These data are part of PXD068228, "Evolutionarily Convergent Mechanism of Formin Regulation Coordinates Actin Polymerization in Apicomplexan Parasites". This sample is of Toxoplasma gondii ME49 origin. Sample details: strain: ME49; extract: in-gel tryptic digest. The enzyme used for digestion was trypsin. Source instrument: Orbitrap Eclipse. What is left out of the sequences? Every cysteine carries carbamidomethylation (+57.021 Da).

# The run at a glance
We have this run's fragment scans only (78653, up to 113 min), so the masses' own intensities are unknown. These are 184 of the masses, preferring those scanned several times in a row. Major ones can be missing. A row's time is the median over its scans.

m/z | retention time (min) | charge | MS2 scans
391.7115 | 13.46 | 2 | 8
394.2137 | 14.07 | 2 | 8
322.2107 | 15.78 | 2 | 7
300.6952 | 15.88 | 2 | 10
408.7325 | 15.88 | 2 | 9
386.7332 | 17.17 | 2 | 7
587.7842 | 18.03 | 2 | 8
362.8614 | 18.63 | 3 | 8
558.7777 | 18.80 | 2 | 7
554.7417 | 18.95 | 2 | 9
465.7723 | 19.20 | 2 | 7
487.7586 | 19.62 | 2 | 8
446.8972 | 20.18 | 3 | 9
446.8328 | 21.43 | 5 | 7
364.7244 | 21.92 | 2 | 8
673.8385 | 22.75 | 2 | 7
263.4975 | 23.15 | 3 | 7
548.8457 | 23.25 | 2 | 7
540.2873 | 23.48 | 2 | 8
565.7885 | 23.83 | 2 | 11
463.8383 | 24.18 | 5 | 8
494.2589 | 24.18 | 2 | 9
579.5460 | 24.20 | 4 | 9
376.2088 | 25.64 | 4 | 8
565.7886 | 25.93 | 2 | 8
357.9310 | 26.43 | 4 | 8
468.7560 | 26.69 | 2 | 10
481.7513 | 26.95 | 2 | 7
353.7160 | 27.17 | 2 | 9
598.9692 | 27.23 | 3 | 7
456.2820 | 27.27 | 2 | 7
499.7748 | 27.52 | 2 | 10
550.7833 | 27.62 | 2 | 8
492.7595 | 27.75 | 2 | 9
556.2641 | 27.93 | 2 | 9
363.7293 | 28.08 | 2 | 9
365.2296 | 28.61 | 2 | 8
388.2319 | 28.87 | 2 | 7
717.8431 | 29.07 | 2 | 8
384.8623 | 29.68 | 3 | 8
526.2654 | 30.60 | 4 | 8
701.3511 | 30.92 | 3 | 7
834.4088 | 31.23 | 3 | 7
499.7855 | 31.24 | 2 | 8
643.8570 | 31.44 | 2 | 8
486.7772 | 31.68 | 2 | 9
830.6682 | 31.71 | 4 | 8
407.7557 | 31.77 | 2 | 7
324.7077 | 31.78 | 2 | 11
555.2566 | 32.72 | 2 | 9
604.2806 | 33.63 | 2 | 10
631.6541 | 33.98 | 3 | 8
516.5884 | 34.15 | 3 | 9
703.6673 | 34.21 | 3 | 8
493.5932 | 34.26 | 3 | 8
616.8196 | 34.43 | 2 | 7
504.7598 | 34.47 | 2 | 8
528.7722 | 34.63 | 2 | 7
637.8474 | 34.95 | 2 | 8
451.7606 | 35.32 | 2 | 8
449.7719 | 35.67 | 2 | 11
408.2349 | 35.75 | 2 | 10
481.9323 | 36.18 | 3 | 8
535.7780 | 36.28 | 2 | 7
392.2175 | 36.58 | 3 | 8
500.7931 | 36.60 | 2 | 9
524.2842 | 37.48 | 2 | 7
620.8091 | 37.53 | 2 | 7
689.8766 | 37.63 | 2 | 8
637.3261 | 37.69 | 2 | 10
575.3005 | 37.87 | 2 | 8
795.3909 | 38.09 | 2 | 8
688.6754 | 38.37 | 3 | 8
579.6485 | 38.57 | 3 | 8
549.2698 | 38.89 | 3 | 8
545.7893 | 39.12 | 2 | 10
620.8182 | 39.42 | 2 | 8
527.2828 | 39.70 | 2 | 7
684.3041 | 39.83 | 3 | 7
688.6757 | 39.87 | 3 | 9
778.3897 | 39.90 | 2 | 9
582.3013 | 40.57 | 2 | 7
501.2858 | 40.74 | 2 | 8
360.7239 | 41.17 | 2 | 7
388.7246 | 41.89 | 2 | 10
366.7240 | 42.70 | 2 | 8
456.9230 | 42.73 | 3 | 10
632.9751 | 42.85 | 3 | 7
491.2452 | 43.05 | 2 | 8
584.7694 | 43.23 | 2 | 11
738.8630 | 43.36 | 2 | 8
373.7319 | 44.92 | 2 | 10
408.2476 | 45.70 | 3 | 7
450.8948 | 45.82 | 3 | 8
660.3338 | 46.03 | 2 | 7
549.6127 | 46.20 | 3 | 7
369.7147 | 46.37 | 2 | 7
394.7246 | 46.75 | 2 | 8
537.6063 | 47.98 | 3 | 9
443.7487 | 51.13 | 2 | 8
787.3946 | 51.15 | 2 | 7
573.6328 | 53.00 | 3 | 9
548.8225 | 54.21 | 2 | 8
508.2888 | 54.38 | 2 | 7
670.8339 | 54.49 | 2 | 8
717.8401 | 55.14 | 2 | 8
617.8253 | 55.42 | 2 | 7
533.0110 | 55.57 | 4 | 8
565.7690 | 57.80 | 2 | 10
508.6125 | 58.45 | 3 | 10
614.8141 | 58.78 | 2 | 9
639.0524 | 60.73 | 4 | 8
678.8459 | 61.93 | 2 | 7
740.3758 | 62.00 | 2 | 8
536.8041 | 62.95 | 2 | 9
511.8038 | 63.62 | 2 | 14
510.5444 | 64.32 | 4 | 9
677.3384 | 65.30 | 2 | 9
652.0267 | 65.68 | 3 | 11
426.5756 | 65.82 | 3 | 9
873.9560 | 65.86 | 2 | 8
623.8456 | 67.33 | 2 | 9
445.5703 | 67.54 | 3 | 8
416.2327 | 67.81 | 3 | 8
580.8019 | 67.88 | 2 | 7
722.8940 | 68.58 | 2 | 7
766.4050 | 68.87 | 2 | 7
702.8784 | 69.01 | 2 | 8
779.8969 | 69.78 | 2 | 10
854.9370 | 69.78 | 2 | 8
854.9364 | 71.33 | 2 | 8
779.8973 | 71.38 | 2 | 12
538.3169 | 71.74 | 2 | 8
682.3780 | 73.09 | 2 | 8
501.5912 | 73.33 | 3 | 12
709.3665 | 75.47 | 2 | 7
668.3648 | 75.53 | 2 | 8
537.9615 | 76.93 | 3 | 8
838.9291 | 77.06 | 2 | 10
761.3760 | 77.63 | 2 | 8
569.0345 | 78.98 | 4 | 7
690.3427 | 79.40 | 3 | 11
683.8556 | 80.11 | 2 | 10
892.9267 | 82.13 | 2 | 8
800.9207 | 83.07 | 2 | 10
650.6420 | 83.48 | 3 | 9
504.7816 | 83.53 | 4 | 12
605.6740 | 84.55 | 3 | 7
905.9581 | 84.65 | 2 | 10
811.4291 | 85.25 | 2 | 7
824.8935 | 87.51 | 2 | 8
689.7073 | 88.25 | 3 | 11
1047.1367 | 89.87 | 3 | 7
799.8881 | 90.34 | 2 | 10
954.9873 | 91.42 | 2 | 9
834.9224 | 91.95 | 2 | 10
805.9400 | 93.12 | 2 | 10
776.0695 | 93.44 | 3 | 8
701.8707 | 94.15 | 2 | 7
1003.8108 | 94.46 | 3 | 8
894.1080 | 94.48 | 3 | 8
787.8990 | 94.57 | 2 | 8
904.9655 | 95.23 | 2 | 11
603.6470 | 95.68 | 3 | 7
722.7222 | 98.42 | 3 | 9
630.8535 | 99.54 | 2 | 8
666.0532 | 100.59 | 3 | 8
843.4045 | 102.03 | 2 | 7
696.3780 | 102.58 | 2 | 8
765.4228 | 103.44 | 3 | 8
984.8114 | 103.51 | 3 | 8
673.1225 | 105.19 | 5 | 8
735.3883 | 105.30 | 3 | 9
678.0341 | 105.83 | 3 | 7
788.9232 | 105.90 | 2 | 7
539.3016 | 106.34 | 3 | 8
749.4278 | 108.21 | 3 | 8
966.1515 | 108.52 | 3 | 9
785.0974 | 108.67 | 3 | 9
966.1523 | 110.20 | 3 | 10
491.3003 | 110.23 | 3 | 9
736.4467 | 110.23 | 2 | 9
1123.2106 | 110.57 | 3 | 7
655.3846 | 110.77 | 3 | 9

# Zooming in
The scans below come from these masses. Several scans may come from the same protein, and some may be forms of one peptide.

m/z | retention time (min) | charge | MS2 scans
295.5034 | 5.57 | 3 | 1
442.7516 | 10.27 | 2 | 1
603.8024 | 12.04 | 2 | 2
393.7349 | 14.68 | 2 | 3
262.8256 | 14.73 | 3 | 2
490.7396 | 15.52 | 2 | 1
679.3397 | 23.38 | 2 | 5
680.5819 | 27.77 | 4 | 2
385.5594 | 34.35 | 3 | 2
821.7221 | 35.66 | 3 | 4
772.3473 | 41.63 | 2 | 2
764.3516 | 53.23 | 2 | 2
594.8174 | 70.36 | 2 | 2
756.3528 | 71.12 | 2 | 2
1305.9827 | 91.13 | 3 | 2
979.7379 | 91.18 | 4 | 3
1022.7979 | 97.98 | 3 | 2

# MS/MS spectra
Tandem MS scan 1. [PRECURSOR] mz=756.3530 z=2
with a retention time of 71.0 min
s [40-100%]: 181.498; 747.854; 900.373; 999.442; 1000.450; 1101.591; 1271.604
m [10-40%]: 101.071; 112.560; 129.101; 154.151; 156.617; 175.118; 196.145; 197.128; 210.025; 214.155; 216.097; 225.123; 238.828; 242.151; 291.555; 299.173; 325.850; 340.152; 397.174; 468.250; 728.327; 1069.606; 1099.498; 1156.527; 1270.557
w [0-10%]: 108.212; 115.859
Best match: QLDGVVGDMQMYR [90%]
Fragment matches:
a(1)	101.07
y(1)	175.12
a(2)	214.16
b(2)-NH3	225.12
b(2)	242.15
b(3)-NH3	340.15
b(4)-NH3	397.17
y(5)	728.33
y(7)	900.37
y(8)	999.44
y(11)	1270.56

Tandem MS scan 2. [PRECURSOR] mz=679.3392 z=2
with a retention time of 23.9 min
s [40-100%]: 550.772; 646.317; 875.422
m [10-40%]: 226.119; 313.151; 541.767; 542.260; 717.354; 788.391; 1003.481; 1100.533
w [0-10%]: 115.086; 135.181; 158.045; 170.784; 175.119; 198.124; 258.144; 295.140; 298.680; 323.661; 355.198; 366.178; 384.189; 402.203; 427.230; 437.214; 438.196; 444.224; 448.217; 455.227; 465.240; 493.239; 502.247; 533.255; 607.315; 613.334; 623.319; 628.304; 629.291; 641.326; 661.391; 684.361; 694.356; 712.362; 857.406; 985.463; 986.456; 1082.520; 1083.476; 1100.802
Best match: SGLPQSAAPTGSER [99%]
Fragment matches:
y(1)	175.12
int. PQ-CO	198.12
int. PQ	226.12
b(3)	258.14
int. PQS-H2O	295.14
int. PQS	313.15
b(4)	355.20
int. PQSA	384.19
y(4)	448.22
int. PQSAA	455.23
y(10)-H2O++	493.24
y(10)++	502.25
y(11)-H2O++	541.77
y(11)-NH3++	542.26
y(11)++	550.77
y(12)++	607.32
a(7)	613.33
b(7)-H2O	623.32
y(6)-H2O	628.30
y(6)-NH3	629.29
b(7)	641.33
y(6)	646.32
b(8)-H2O	694.36
b(8)	712.36
y(7)	717.35
y(8)	788.39
y(9)-H2O	857.41
y(9)	875.42
y(10)-H2O	985.46
y(10)-NH3	986.46
y(10)	1003.48
y(11)-H2O	1082.52
y(11)	1100.53

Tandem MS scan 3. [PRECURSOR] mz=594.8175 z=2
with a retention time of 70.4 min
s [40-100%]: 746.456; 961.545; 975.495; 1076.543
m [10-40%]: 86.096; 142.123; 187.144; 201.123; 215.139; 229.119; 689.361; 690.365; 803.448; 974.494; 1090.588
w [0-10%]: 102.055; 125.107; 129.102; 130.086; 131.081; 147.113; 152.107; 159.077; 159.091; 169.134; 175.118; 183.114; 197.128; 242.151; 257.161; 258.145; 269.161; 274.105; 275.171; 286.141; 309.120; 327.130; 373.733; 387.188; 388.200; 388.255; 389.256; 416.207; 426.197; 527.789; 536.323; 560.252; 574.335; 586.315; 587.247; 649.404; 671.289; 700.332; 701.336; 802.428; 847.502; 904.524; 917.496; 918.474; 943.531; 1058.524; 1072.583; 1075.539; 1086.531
Best match: LTGDIDWLQK [99%]
Fragment matches:
immonium L/I	86.10
y(1)-H2O	129.10
y(1)-NH3	130.09
y(1)	147.11
immonium W	159.09
a(2)	187.14
b(2)-H2O	197.13
b(2)	215.14
y(2)-H2O	257.16
y(2)-NH3	258.15
int. TGD	274.11
y(2)	275.17
int. GDI	286.14
b(4)	387.19
y(3)	388.26
y(4)	574.34
y(5)	689.36
y(8)	974.49
y(9)-NH3	1058.52
y(9)	1075.54

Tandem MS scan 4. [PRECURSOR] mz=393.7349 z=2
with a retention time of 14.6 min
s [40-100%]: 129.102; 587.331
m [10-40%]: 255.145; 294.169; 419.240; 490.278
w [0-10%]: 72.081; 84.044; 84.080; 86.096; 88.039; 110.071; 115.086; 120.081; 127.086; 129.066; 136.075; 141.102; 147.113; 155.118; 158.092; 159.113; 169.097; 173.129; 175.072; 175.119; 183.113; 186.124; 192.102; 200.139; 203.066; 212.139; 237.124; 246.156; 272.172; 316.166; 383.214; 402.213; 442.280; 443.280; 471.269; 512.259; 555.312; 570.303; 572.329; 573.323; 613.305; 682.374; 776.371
Best match: AKPAFPR [99%]
Fragment matches:
immonium K-NH3	84.08
immonium F	120.08
int. PA-CO	141.10
y(1)-NH3	158.09
int. PA	169.10
y(1)	175.12
b(2)-NH3	183.11
b(2)	200.14
y(2)-NH3	255.15
y(2)	272.17
y(5)++	294.17
int. PAF	316.17
y(3)-NH3	402.21
y(3)	419.24
y(4)	490.28
y(5)-NH3	570.30
y(5)	587.33
Further peaks fit a co-eluting peptide: DSVTYTEHAR, 3+, precursor 393.52. Ions: b(2) 203.07, y(2) 246.16, y(3) 383.21, y(4) 512.26, y(5) 613.31, y(6) 776.37

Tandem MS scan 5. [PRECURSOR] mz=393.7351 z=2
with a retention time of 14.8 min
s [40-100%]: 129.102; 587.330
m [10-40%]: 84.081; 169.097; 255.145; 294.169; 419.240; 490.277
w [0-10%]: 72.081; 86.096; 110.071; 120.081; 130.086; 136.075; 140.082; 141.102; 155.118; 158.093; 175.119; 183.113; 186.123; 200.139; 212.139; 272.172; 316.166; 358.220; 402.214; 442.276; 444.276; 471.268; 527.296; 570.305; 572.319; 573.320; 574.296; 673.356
The same precursor as scan 4 and at about the same time. Recurring here: that scan's b(2), y(1), y(2), y(3), y(4), y(5) and y(5)++.
Best match: AKPAFPR [99%]
Fragment matches:
immonium K-NH3	84.08
immonium F	120.08
int. PA-CO	141.10
y(1)-NH3	158.09
int. PA	169.10
y(1)	175.12
b(2)-NH3	183.11
b(2)	200.14
y(2)-NH3	255.15
y(2)	272.17
y(5)++	294.17
int. PAF	316.17
y(6)++	358.22
y(3)-NH3	402.21
y(3)	419.24
y(4)	490.28
y(5)-NH3	570.31
y(5)	587.33

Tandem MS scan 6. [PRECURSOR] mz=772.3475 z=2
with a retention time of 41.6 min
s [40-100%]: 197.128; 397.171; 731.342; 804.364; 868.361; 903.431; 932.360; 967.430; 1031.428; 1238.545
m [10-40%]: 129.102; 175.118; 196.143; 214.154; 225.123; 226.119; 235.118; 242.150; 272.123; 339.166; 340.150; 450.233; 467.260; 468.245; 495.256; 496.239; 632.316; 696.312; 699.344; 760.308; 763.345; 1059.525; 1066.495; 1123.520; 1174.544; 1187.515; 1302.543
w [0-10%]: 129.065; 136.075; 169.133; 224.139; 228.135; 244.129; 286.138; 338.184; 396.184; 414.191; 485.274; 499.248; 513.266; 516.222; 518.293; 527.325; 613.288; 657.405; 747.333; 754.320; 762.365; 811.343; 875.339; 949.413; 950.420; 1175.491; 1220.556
Relative to scan 1, this peptide measures about 31.99 Da heavier. Shared peaks include scan 1's b(2) and y(1). Shifted by that mass: scan 1's y(5) to 760.31, y(7) to 932.36, y(8) to 1031.43, y(11) to 1302.54.
Best match: QLDGVVGDM(+15.99)QM(+15.99)YR [99%]
Fragment matches:
immonium Y	136.08
y(1)	175.12
a(2)	214.15
b(2)-H2O	224.14
b(2)-NH3	225.12
b(2)	242.15
int. DGV	272.12
int. LDG	286.14
y(2)	338.18
b(3)-H2O	339.17
b(3)-NH3	340.15
b(4)-H2O	396.18
b(4)-NH3	397.17
a(5)	485.27
b(5)-H2O	495.26
b(5)-NH3	496.24
b(5)	513.27
y(8)++	516.22
y(5)-CH4SO	696.31
y(5)	760.31
parent-H2O++	763.35
y(6)-CH4SO	811.34
y(7)-CH4SO	868.36
y(6)	875.34
y(7)	932.36
y(8)-CH4SO	967.43
y(8)	1031.43
y(9)-CH4SO	1066.50
y(10)-CH4SO	1123.52
y(10)	1187.52
y(11)-CH4SO	1238.55
y(11)	1302.54

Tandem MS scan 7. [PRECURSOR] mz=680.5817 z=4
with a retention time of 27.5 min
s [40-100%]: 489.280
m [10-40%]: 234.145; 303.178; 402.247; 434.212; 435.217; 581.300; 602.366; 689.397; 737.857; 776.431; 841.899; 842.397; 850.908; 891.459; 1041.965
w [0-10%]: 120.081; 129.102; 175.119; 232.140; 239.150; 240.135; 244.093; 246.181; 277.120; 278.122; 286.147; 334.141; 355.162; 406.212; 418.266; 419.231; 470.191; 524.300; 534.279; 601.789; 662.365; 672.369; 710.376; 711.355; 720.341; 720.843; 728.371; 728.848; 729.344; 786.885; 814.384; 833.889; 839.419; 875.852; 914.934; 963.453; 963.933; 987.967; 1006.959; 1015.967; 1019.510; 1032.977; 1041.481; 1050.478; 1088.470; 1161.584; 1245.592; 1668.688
Best match: QKGNATQQGPPHETPEQDSSLSVAGR [90%]
Fragment matches:
b(2)-H2O++	120.08
y(1)	175.12
y(2)	232.14
b(2)-H2O	239.15
b(2)-NH3	240.14
int. QD	244.09
y(3)-NH3	286.15
y(3)	303.18
int. PEQ	355.16
y(4)	402.25
int. PEQD	470.19
y(5)	489.28
y(6)	602.37
y(7)-NH3	672.37
y(7)	689.40
b(7)	728.37
b(14)-H2O++	728.85
b(14)-NH3++	729.34
b(14)++	737.86
y(8)	776.43
b(16)-H2O++	841.90
b(16)-NH3++	842.40
b(16)++	850.91
y(9)	891.46
b(17)++	914.93
b(18)-H2O++	963.45
b(18)-NH3++	963.93
y(19)-NH3++	987.97
b(19)-H2O++	1006.96
b(19)++	1015.97
y(10)	1019.51
b(20)-H2O++	1050.48

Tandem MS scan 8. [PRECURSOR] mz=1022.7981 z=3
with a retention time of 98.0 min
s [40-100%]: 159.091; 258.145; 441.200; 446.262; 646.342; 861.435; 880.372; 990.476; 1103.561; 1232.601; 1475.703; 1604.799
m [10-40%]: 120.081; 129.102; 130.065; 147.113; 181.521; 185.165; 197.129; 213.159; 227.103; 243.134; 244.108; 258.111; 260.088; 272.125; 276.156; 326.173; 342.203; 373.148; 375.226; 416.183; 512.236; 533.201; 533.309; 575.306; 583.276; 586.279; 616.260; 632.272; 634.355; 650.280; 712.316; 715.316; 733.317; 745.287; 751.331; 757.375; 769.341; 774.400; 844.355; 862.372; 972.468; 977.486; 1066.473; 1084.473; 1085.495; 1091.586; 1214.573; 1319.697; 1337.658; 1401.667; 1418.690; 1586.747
Best match: DGSFGSVTEPEVDAAEGWELESQAEAVEK [99%]
Fragment matches:
immonium F	120.08
y(1)-H2O	129.10
y(1)	147.11
immonium W	159.09
int. EP	227.10
int. EL	243.13
int. GW	244.11
int. DAA	258.11
y(2)-H2O	258.15
b(3)	260.09
int. AAE	272.13
y(2)	276.16
int. PEV	326.17
y(3)	375.23
int. PEVD	441.20
y(4)	446.26
int. PEVDA	512.24
b(6)-H2O	533.20
y(5)	575.31
int. PEVDAA	583.28
b(7)-H2O	632.27
y(6)	646.34
b(7)	650.28
b(8)-H2O	733.32
b(8)	751.33
y(7)-NH3	757.38
y(7)	774.40
y(8)	861.44
b(9)	880.37
y(9)-H2O	972.47
y(9)	990.48
y(20)-NH3++	1085.50
y(10)	1103.56
y(11)	1232.60
y(12)-NH3	1401.67
y(12)	1418.69
y(13)	1475.70
y(14)-H2O	1586.75

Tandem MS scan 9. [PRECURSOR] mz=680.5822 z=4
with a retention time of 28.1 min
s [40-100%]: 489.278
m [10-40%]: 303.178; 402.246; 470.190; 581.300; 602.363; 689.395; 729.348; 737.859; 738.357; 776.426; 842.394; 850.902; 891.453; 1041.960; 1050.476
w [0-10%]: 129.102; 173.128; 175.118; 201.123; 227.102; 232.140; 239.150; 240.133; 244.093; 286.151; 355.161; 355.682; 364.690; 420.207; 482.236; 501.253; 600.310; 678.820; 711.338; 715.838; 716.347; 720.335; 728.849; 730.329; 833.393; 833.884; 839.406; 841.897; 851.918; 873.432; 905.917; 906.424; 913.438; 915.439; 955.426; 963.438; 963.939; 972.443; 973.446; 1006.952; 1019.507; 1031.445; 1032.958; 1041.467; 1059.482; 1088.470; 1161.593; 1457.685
The same precursor as scan 7. Shared peaks include scan 7's y(3), y(4), y(5), y(6), y(7), y(8), y(9) and y(10).
Best match: QKGNATQQGPPHETPEQDSSLSVAGR [99%]
Fragment matches:
int. SL-CO	173.13
y(1)	175.12
int. SL	201.12
int. PE	227.10
y(2)	232.14
b(2)-H2O	239.15
b(2)-NH3	240.13
int. QD	244.09
y(3)-NH3	286.15
y(3)	303.18
int. PEQ	355.16
b(7)-H2O++	355.68
b(7)++	364.69
y(4)	402.25
b(8)-NH3++	420.21
int. PEQD	470.19
b(5)-NH3	482.24
y(5)	489.28
y(10)-H2O++	501.25
b(6)	600.31
y(6)	602.36
b(13)-NH3++	678.82
y(7)	689.40
b(7)-NH3	711.34
b(14)-H2O++	728.85
b(14)-NH3++	729.35
b(14)++	737.86
y(14)++	738.36
y(8)	776.43
b(8)-NH3	839.41
b(16)-H2O++	841.90
b(16)-NH3++	842.39
b(16)++	850.90
y(9)	891.45
b(17)-NH3++	906.42
b(18)-H2O++	963.44
b(18)-NH3++	963.94
b(18)++	972.44
b(19)-H2O++	1006.95
y(10)	1019.51
b(20)-H2O++	1050.48
b(20)++	1059.48
b(14)-NH3	1457.69

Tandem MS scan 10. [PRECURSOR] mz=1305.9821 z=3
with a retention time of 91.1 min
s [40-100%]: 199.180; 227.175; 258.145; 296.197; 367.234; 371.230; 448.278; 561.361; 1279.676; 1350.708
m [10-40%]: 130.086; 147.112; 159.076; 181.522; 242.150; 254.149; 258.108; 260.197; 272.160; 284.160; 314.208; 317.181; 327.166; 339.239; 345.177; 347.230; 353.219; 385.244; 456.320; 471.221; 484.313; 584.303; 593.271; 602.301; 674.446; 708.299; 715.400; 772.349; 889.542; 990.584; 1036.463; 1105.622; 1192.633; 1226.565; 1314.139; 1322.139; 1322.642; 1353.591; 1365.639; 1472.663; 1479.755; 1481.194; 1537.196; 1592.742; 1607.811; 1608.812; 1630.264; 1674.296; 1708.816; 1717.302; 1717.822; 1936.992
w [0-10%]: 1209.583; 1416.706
Best match: LISAVSSGLQETSPETHQDSLQQEASSDTSQLLTSLK [99%]
Fragment matches:
y(1)-NH3	130.09
y(1)	147.11
int. SA	159.08
a(2)	199.18
b(2)	227.18
int. LQ	242.15
int. ISA-H2O	254.15
int. QE	258.11
int. SAV	258.15
y(2)	260.20
int. ISA	272.16
b(3)-H2O	296.20
b(3)	314.21
int. SAVS	345.18
y(3)	347.23
b(4)-H2O	367.23
int. ISAV	371.23
b(4)	385.24
y(4)	448.28
a(5)	456.32
b(5)	484.31
y(5)	561.36
int. PETHQ	593.27
y(6)	674.45
int. PETHQD	708.30
b(8)	715.40
y(8)	889.54
y(9)	990.58
y(11)	1192.63
y(12)	1279.68
y(24)++	1322.14
y(13)	1350.71
y(14)	1479.76
y(15)	1607.81
y(15) 13C	1608.81

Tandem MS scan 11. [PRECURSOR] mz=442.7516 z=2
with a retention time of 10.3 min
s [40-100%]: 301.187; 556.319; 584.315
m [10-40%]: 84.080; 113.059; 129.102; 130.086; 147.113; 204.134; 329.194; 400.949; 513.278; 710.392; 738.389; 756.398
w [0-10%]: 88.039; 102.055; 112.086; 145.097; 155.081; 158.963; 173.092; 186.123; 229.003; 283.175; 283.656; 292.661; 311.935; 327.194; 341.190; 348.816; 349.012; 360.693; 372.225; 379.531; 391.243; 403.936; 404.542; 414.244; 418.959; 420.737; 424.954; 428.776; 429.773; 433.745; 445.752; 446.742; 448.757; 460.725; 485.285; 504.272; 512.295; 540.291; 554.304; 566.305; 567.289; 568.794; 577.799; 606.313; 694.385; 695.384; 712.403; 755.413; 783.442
Best match: TARPSAPGK [99%]
Fragment matches:
immonium K-NH3	84.08
immonium R-NH3	112.09
y(1)-H2O	129.10
y(1)-NH3	130.09
a(2)	145.10
y(1)	147.11
b(2)-H2O	155.08
b(2)	173.09
y(2)-H2O	186.12
y(2)	204.13
y(3)-H2O	283.18
b(6)-H2O++	283.66
b(6)++	292.66
y(3)	301.19
b(3)	329.19
b(7)++	341.19
b(8)-H2O++	360.69
y(4)	372.23
parent-H2O++	433.75
a(5)	485.29
b(5)	513.28
a(6)	556.32
b(6)-H2O	566.31
b(6)-NH3	567.29
b(6)	584.32
y(7)-NH3	695.38
a(8)	710.39
y(7)	712.40
b(8)	738.39
y(8)	783.44

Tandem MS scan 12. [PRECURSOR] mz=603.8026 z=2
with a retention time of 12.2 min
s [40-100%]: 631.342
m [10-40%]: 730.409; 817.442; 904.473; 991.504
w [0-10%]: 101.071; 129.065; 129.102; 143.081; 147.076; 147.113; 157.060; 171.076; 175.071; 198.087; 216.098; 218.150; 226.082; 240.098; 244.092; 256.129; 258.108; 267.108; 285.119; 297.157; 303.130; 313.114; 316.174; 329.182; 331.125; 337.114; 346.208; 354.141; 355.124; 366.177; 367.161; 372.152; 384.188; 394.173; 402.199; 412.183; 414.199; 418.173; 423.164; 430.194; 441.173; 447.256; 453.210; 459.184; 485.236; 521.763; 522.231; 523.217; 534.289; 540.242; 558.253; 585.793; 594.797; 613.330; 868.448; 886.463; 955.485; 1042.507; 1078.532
Best match: GASSSSVPSTQAK [99%]
Fragment matches:
a(2)	101.07
b(2)	129.07
y(1)-H2O	129.10
int. SS-CO	147.08
y(1)	147.11
int. SS-H2O	157.06
int. SS	175.07
b(3)-H2O	198.09
b(3)	216.10
y(2)	218.15
b(4)-H2O	285.12
b(4)	303.13
y(6)++	316.17
y(3)-NH3	329.18
y(3)	346.21
b(5)-H2O	372.15
int. PSTQ	414.20
y(4)	447.26
b(6)-H2O	459.18
int. PSTQA	485.24
y(5)	534.29
b(7)-H2O	558.25
parent-H2O++	594.80
y(6)-H2O	613.33
y(6)	631.34
y(7)	730.41
y(8)	817.44
y(9)-H2O	886.46
y(9)	904.47
y(10)	991.50
y(11)	1078.53

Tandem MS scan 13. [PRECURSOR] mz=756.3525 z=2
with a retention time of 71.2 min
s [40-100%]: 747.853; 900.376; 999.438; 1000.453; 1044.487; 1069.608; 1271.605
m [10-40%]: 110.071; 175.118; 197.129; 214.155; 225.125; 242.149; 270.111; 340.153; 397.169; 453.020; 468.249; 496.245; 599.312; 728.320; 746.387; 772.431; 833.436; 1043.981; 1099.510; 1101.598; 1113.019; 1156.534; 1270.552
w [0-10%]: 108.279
The same precursor as scan 1 and at about the same time. The peaks in common include that scan's b(2), y(1), y(5), y(7), y(8) and y(11).
Best match: QLDGVVGDMQMYR [90%]
Fragment matches:
y(1)	175.12
a(2)	214.16
b(2)-NH3	225.13
b(2)	242.15
b(3)-NH3	340.15
b(4)-NH3	397.17
y(5)	728.32
y(7)	900.38
y(8)	999.44
y(11)	1270.55

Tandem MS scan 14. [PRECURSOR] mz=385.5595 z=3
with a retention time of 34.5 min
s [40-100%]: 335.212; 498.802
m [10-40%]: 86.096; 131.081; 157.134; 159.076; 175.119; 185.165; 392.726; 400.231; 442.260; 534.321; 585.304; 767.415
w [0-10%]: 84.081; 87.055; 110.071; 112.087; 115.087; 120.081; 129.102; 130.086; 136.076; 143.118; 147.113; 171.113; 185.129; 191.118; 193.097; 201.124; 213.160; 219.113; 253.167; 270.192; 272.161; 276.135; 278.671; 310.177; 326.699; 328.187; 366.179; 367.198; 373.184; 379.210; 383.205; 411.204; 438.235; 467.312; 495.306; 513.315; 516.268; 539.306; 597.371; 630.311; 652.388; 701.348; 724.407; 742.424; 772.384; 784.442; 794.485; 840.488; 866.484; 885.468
Best match: SALVDLRPQR [99%]
Fragment matches:
immonium L/I	86.10
immonium R-NH3	112.09
a(2)	131.08
int. AL-CO	157.13
b(2)	159.08
y(1)	175.12
int. AL	185.13
int. LV-CO	185.17
int. LV	213.16
int. LR	270.19
b(3)	272.16
y(4)++	278.67
y(5)-NH3++	326.70
int. LVD	328.19
y(5)++	335.21
y(3)-NH3	383.21
y(6)++	392.73
y(3)	400.23
y(7)++	442.26
int. LRPQ	495.31
y(8)++	498.80
y(9)++	534.32
y(4)-NH3	539.31
y(5)-NH3	652.39
y(6)-NH3	767.42
y(6)	784.44
y(7)-NH3	866.48

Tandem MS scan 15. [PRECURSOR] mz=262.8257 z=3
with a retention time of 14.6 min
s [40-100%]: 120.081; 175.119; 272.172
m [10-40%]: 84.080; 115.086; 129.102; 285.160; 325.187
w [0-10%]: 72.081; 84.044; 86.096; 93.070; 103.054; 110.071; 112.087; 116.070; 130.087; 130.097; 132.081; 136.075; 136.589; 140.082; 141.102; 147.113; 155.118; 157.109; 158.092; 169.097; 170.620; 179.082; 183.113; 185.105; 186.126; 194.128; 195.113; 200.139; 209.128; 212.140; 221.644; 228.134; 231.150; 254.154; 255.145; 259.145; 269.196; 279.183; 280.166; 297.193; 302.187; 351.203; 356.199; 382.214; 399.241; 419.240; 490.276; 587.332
Same neutral mass as scan 4, at another charge and at about the same time. Recurring here: that scan's b(2), y(1), y(2), y(3), y(4) and y(5).
Best match: AKPAFPR [95%]
Fragment matches:
immonium K-NH3	84.08
immonium R-NH3	112.09
immonium F	120.08
y(2)++	136.59
int. PA-CO	141.10
y(1)-H2O	157.11
y(1)-NH3	158.09
int. PA	169.10
y(1)	175.12
b(2)-NH3	183.11
b(2)	200.14
y(2)-NH3	255.15
a(3)	269.20
y(2)	272.17
b(3)-H2O	279.18
b(3)-NH3	280.17
b(3)	297.19
b(4)-NH3	351.20
y(3)	419.24
y(4)	490.28
y(5)	587.33

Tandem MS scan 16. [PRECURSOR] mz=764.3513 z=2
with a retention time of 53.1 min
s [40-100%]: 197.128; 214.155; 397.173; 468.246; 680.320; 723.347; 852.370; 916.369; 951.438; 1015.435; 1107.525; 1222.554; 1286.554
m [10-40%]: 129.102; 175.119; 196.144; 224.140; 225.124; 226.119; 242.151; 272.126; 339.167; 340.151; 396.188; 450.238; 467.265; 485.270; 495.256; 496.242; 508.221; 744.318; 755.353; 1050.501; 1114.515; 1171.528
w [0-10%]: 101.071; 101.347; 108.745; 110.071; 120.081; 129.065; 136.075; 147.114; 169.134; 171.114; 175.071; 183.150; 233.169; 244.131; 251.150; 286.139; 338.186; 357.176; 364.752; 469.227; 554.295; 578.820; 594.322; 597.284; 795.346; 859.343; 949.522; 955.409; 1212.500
Relative to scan 6, this peptide measures about 15.99 Da lighter. Shared peaks include that scan's b(2), y(1) and y(2). Moved by the same mass, divided by the ion's charge: scan 6's y(5) to 744.32, y(6) to 859.34, y(7) to 916.37, y(8) to 1015.44, y(8)++ to 508.22.
Best match: QLDGVVGDM(+15.99)QMYR [98%]
Fragment matches:
a(1)	101.07
immonium Y	136.08
y(1)	175.12
a(2)	214.16
b(2)-H2O	224.14
b(2)-NH3	225.12
b(2)	242.15
int. DGV	272.13
int. LDG	286.14
y(2)	338.19
b(3)-H2O	339.17
b(3)-NH3	340.15
b(3)	357.18
b(4)-H2O	396.19
b(4)-NH3	397.17
y(3)	469.23
b(5)-H2O	495.26
b(5)-NH3	496.24
y(8)++	508.22
b(6)-H2O	594.32
y(4)	597.28
y(5)-CH4SO	680.32
y(5)	744.32
parent-H2O++	755.35
y(6)-CH4SO	795.35
y(7)-CH4SO	852.37
y(6)	859.34
y(7)	916.37
y(8)-CH4SO	951.44
y(8)	1015.44
y(9)-CH4SO	1050.50
y(10)-CH4SO	1107.53
y(9)	1114.52
y(10)	1171.53
y(11)-CH4SO	1222.55
y(11)	1286.55

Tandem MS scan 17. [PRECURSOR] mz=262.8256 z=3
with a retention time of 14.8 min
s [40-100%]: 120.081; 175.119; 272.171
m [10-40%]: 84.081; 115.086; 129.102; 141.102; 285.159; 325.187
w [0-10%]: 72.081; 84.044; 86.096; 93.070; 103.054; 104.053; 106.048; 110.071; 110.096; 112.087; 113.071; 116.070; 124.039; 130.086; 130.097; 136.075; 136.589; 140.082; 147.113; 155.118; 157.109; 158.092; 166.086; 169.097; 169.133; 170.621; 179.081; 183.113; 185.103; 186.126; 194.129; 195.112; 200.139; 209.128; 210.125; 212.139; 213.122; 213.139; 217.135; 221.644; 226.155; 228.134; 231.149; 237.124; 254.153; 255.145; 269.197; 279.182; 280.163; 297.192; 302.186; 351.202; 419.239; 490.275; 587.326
Same neutral mass as scan 4, at another charge and at about the same time. Recurring here: that scan's b(2), y(1), y(2), y(3), y(4) and y(5).
Best match: AKPAFPR [98%]
Fragment matches:
immonium K-NH3	84.08
immonium R-NH3	112.09
immonium F	120.08
y(2)++	136.59
int. PA-CO	141.10
y(1)-H2O	157.11
y(1)-NH3	158.09
int. PA	169.10
y(1)	175.12
b(2)-NH3	183.11
b(2)	200.14
y(3)++	210.13
int. KP	226.16
y(2)-NH3	255.15
a(3)	269.20
y(2)	272.17
b(3)-H2O	279.18
b(3)-NH3	280.16
b(3)	297.19
b(4)-NH3	351.20
y(3)	419.24
y(4)	490.28
y(5)	587.33

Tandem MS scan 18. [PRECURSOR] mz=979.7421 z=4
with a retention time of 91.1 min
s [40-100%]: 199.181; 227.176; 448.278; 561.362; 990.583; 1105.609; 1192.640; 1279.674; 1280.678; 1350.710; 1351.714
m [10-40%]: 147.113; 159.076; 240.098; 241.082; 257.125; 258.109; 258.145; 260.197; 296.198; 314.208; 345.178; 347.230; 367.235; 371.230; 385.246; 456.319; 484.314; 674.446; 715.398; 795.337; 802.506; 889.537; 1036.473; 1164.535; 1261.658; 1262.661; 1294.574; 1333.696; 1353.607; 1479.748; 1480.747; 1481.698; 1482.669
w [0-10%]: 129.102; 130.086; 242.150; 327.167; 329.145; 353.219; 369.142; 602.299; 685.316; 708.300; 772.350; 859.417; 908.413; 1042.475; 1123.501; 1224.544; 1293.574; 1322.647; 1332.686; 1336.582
Same neutral mass as scan 10, in a different charge state and at about the same time. Shared peaks include that scan's y(5), y(6), y(8), y(9), y(11), y(12), y(13) and y(14).
Best match: LISAVSSGLQETSPETHQDSLQQEASSDTSQLLTSLK [99%]
Fragment matches:
y(1)-H2O	129.10
y(1)-NH3	130.09
y(1)	147.11
int. SA	159.08
a(2)	199.18
b(2)	227.18
int. QE-H2O	240.10
int. LQ	242.15
int. QQ	257.13
int. QE	258.11
int. SAV	258.15
y(2)	260.20
b(3)-H2O	296.20
b(3)	314.21
int. QEA	329.15
int. SAVS	345.18
y(3)	347.23
b(4)-H2O	367.24
int. ISAV	371.23
b(4)	385.25
y(4)	448.28
a(5)	456.32
b(5)	484.31
y(5)	561.36
y(6)	674.45
int. PETHQD	708.30
b(8)	715.40
y(7)	802.51
y(8)	889.54
y(9)	990.58
y(10)	1105.61
y(11)	1192.64
y(12)-H2O	1261.66
y(12)-NH3	1262.66
y(12)	1279.67
y(12) 13C	1280.68
y(13)-NH3	1333.70
y(13)	1350.71
y(13) 13C	1351.71
y(14)	1479.75
y(14) 13C	1480.75

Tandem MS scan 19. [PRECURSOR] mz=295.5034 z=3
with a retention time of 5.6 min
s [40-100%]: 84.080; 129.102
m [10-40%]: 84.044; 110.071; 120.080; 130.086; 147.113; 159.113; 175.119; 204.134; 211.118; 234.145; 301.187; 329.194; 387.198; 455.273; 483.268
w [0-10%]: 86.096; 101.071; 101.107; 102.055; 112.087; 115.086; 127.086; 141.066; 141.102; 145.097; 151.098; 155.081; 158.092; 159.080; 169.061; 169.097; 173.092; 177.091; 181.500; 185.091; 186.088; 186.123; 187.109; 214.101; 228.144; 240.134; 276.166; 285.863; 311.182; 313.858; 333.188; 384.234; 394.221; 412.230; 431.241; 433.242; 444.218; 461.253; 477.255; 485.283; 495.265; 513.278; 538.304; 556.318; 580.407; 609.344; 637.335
The same neutral mass as scan 11, at another charge, but 5 min earlier. Shared peaks include scan 11's b(2), b(3), b(5), y(1), y(2) and y(3).
Best match: TARPSAPGK [99%]
Fragment matches:
immonium K-NH3	84.08
immonium K	101.11
immonium R-NH3	112.09
y(1)-H2O	129.10
y(1)-NH3	130.09
a(2)	145.10
y(1)	147.11
y(3)++	151.10
b(2)-H2O	155.08
b(2)	173.09
y(2)-H2O	186.12
y(2)-NH3	187.11
y(2)	204.13
y(3)	301.19
b(3)-H2O	311.18
b(3)	329.19
int. ARPS	412.23
a(5)	485.28
b(5)-H2O	495.27
b(5)	513.28
y(6)-H2O	538.30

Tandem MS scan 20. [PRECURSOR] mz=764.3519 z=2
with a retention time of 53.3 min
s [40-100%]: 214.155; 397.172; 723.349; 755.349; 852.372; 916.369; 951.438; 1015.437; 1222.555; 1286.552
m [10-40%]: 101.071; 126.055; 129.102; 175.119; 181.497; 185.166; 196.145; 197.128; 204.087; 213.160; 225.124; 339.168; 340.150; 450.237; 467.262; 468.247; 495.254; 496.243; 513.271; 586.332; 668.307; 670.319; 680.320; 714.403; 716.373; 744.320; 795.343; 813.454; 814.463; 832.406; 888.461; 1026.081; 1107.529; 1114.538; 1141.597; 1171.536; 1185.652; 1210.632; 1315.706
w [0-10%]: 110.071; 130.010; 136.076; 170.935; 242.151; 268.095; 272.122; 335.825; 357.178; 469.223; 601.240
The same precursor as scan 16 and at about the same time. The peaks in common include that scan's b(3), y(1), y(3), y(5), y(7), y(8), y(10) and y(11).
Best match: QLDGVVGDM(+15.99)QMYR [90%]; QLDGVVGDMQM(+15.99)YR [5%]
Fragment matches (top candidate):
a(1)	101.07
immonium Y	136.08
y(1)	175.12
a(2)	214.16
b(2)-NH3	225.12
b(2)	242.15
b(3)-H2O	339.17
b(3)-NH3	340.15
b(3)	357.18
b(4)-NH3	397.17
y(3)	469.22
b(5)-H2O	495.25
b(5)-NH3	496.24
b(5)	513.27
y(5)-CH4SO	680.32
y(5)	744.32
parent-H2O++	755.35
y(6)-CH4SO	795.34
y(7)-CH4SO	852.37
y(7)	916.37
y(8)-CH4SO	951.44
y(8)	1015.44
y(10)-CH4SO	1107.53
y(10)	1171.54
y(11)-CH4SO	1222.56
y(11)	1286.55

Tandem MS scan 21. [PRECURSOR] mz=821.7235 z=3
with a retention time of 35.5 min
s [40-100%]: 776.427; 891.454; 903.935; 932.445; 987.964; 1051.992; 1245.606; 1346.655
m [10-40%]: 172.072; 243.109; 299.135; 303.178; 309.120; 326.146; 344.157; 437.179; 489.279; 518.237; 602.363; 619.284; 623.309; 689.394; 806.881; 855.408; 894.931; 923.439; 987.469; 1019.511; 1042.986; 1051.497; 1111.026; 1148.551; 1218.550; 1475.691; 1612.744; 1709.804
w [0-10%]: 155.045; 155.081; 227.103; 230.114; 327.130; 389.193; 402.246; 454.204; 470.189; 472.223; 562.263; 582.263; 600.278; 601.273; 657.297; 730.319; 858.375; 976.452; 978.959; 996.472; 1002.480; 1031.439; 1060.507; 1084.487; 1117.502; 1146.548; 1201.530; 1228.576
Against scan 7, this peptide measures about 256.15 Da lighter. Recurring here: that scan's y(3), y(4), y(5), y(6), y(7), y(8), y(9) and y(10).
Best match: GNATQQGPPHETPEQDSSLSVAGR [99%]
Fragment matches:
b(2)-NH3	155.05
int. GP	155.08
b(2)	172.07
int. PE	227.10
int. TQ	230.11
b(3)	243.11
y(3)	303.18
b(4)-H2O	326.15
b(4)-NH3	327.13
b(4)	344.16
int. GPPH	389.19
y(4)	402.25
b(5)-H2O	454.20
int. PEQD	470.19
y(5)	489.28
int. PPHET	562.26
b(6)-H2O	582.26
b(6)	600.28
y(6)	602.36
y(12)++	623.31
b(7)	657.30
y(7)	689.39
y(8)	776.43
y(15)++	806.88
y(16)++	855.41
y(9)	891.45
y(17)-H2O++	894.93
y(17)++	903.94
y(18)-H2O++	923.44
y(18)++	932.45
y(19)-H2O++	987.47
y(19)-NH3++	987.96
y(19)++	996.47
y(10)-NH3	1002.48
y(10)	1019.51
y(20)-H2O++	1051.50
y(20)-NH3++	1051.99
y(20)++	1060.51
y(21)++	1111.03
b(11)	1117.50
y(22)++	1146.55
y(11)	1148.55
b(12)-NH3	1201.53
b(12)	1218.55
y(12)-NH3	1228.58
y(12)	1245.61
y(13)	1346.66
y(14)	1475.69
y(15)	1612.74
y(16)	1709.80

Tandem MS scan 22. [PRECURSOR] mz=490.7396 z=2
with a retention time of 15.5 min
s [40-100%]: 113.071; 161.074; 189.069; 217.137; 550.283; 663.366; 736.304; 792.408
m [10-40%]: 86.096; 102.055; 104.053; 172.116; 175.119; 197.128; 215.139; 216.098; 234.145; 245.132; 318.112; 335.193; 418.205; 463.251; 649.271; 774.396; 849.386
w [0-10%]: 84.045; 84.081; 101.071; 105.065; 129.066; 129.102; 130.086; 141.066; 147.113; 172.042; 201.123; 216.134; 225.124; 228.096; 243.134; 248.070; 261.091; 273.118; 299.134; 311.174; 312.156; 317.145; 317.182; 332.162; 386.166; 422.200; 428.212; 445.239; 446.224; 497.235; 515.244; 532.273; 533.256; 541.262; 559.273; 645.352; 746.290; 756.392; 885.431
Best match: GMEISQTSK [99%]
Fragment matches:
immonium E-H2O	84.05
immonium K-NH3	84.08
immonium L/I	86.10
immonium Q	101.07
immonium E	102.06
immonium M	104.05
y(1)-H2O	129.10
y(1)-NH3	130.09
y(1)	147.11
a(2)	161.07
b(2)	189.07
int. IS	201.12
int. EI-CO	215.14
int. SQ	216.10
y(2)-H2O	216.13
int. EI-H2O	225.12
y(2)	234.15
int. EI	243.13
int. ME	261.09
int. SQT-H2O	299.13
int. SQT	317.15
y(3)-H2O	317.18
b(3)	318.11
y(3)	335.19
y(4)-H2O	445.24
y(4)-NH3	446.22
y(4)	463.25
y(5)-H2O	532.27
y(5)-NH3	533.26
y(5)	550.28
y(6)-H2O	645.35
y(6)	663.37
y(7)-H2O	774.40
y(7)	792.41

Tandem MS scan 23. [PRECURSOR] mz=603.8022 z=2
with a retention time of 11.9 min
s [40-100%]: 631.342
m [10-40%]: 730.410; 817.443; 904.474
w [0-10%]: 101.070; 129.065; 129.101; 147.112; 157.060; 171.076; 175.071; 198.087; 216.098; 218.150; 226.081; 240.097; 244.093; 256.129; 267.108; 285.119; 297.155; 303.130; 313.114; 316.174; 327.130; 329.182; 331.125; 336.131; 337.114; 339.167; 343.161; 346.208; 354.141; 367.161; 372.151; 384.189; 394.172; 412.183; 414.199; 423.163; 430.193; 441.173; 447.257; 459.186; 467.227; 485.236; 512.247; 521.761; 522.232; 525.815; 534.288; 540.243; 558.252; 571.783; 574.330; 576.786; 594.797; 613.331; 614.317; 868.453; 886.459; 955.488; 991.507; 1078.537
Same precursor as scan 12 and at about the same time. Shared peaks include scan 12's y(5), y(6), y(6)++, y(7), y(8), y(9), y(10) and y(11).
Best match: GASSSSVPSTQAK [99%]
Fragment matches:
a(2)	101.07
b(2)	129.07
y(1)-H2O	129.10
y(1)	147.11
int. SS-H2O	157.06
int. SS	175.07
b(3)-H2O	198.09
b(3)	216.10
y(2)	218.15
b(4)-H2O	285.12
b(4)	303.13
y(6)++	316.17
y(3)-NH3	329.18
y(3)	346.21
b(5)-H2O	372.15
int. PSTQ	414.20
y(4)	447.26
b(6)-H2O	459.19
int. PSTQA	485.24
y(5)	534.29
b(7)-H2O	558.25
parent-H2O++	594.80
y(6)-H2O	613.33
y(6)-NH3	614.32
y(6)	631.34
y(7)	730.41
y(8)	817.44
y(9)-H2O	886.46
y(9)	904.47
y(10)	991.51
y(11)	1078.54

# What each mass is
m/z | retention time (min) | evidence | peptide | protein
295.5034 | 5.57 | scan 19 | TARPSAPGK | Uncharacterized protein (S8EUV4)
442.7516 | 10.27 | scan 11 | TARPSAPGK | Uncharacterized protein (S8EUV4)
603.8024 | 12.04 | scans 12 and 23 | GASSSSVPSTQAK | Uncharacterized protein (S8EUV4)
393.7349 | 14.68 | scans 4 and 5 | AKPAFPR | Uncharacterized protein (S8EUV4)
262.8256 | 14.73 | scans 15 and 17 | AKPAFPR | Uncharacterized protein (S8EUV4)
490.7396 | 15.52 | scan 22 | GMEISQTSK | Uncharacterized protein (S8EUV4)
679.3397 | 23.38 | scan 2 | SGLPQSAAPTGSER | Uncharacterized protein (S8EUV4)
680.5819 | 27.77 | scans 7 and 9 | QKGNATQQGPPHETPEQDSSLSVAGR | Uncharacterized protein (S8EUV4)
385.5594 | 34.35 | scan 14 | SALVDLRPQR | Uncharacterized protein (S8EUV4)
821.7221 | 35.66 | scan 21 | GNATQQGPPHETPEQDSSLSVAGR | Uncharacterized protein (S8EUV4)
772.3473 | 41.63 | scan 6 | QLDGVVGDM(+15.99)QM(+15.99)YR | Uncharacterized protein (S8EUV4)
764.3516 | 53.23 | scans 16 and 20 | QLDGVVGDM(+15.99)QMYR | Uncharacterized protein (S8EUV4)
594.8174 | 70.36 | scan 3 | LTGDIDWLQK | Uncharacterized protein (S8EUV4)
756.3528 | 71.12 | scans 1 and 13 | QLDGVVGDMQMYR | Uncharacterized protein (S8EUV4)
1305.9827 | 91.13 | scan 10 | LISAVSSGLQETSPETHQDSLQQEASSDTSQLLTSLK | Uncharacterized protein (S8EUV4)
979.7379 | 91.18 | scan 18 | LISAVSSGLQETSPETHQDSLQQEASSDTSQLLTSLK | Uncharacterized protein (S8EUV4)
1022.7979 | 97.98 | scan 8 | DGSFGSVTEPEVDAAEGWELESQAEAVEK | Uncharacterized protein (S8EUV4)

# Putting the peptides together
- Scans 1, 2, 3, 4, 5, 6, 7, 8, 9, 10, 11, 12, 13, 14, 15, 16, 17, 18, 19, 20, 21, 22 and 23: 12 peptides of Uncharacterized protein (TGME49_217680, S8EUV4). These scans cover residues 124-171, 224-319 and 331-363 of its 2234 residues.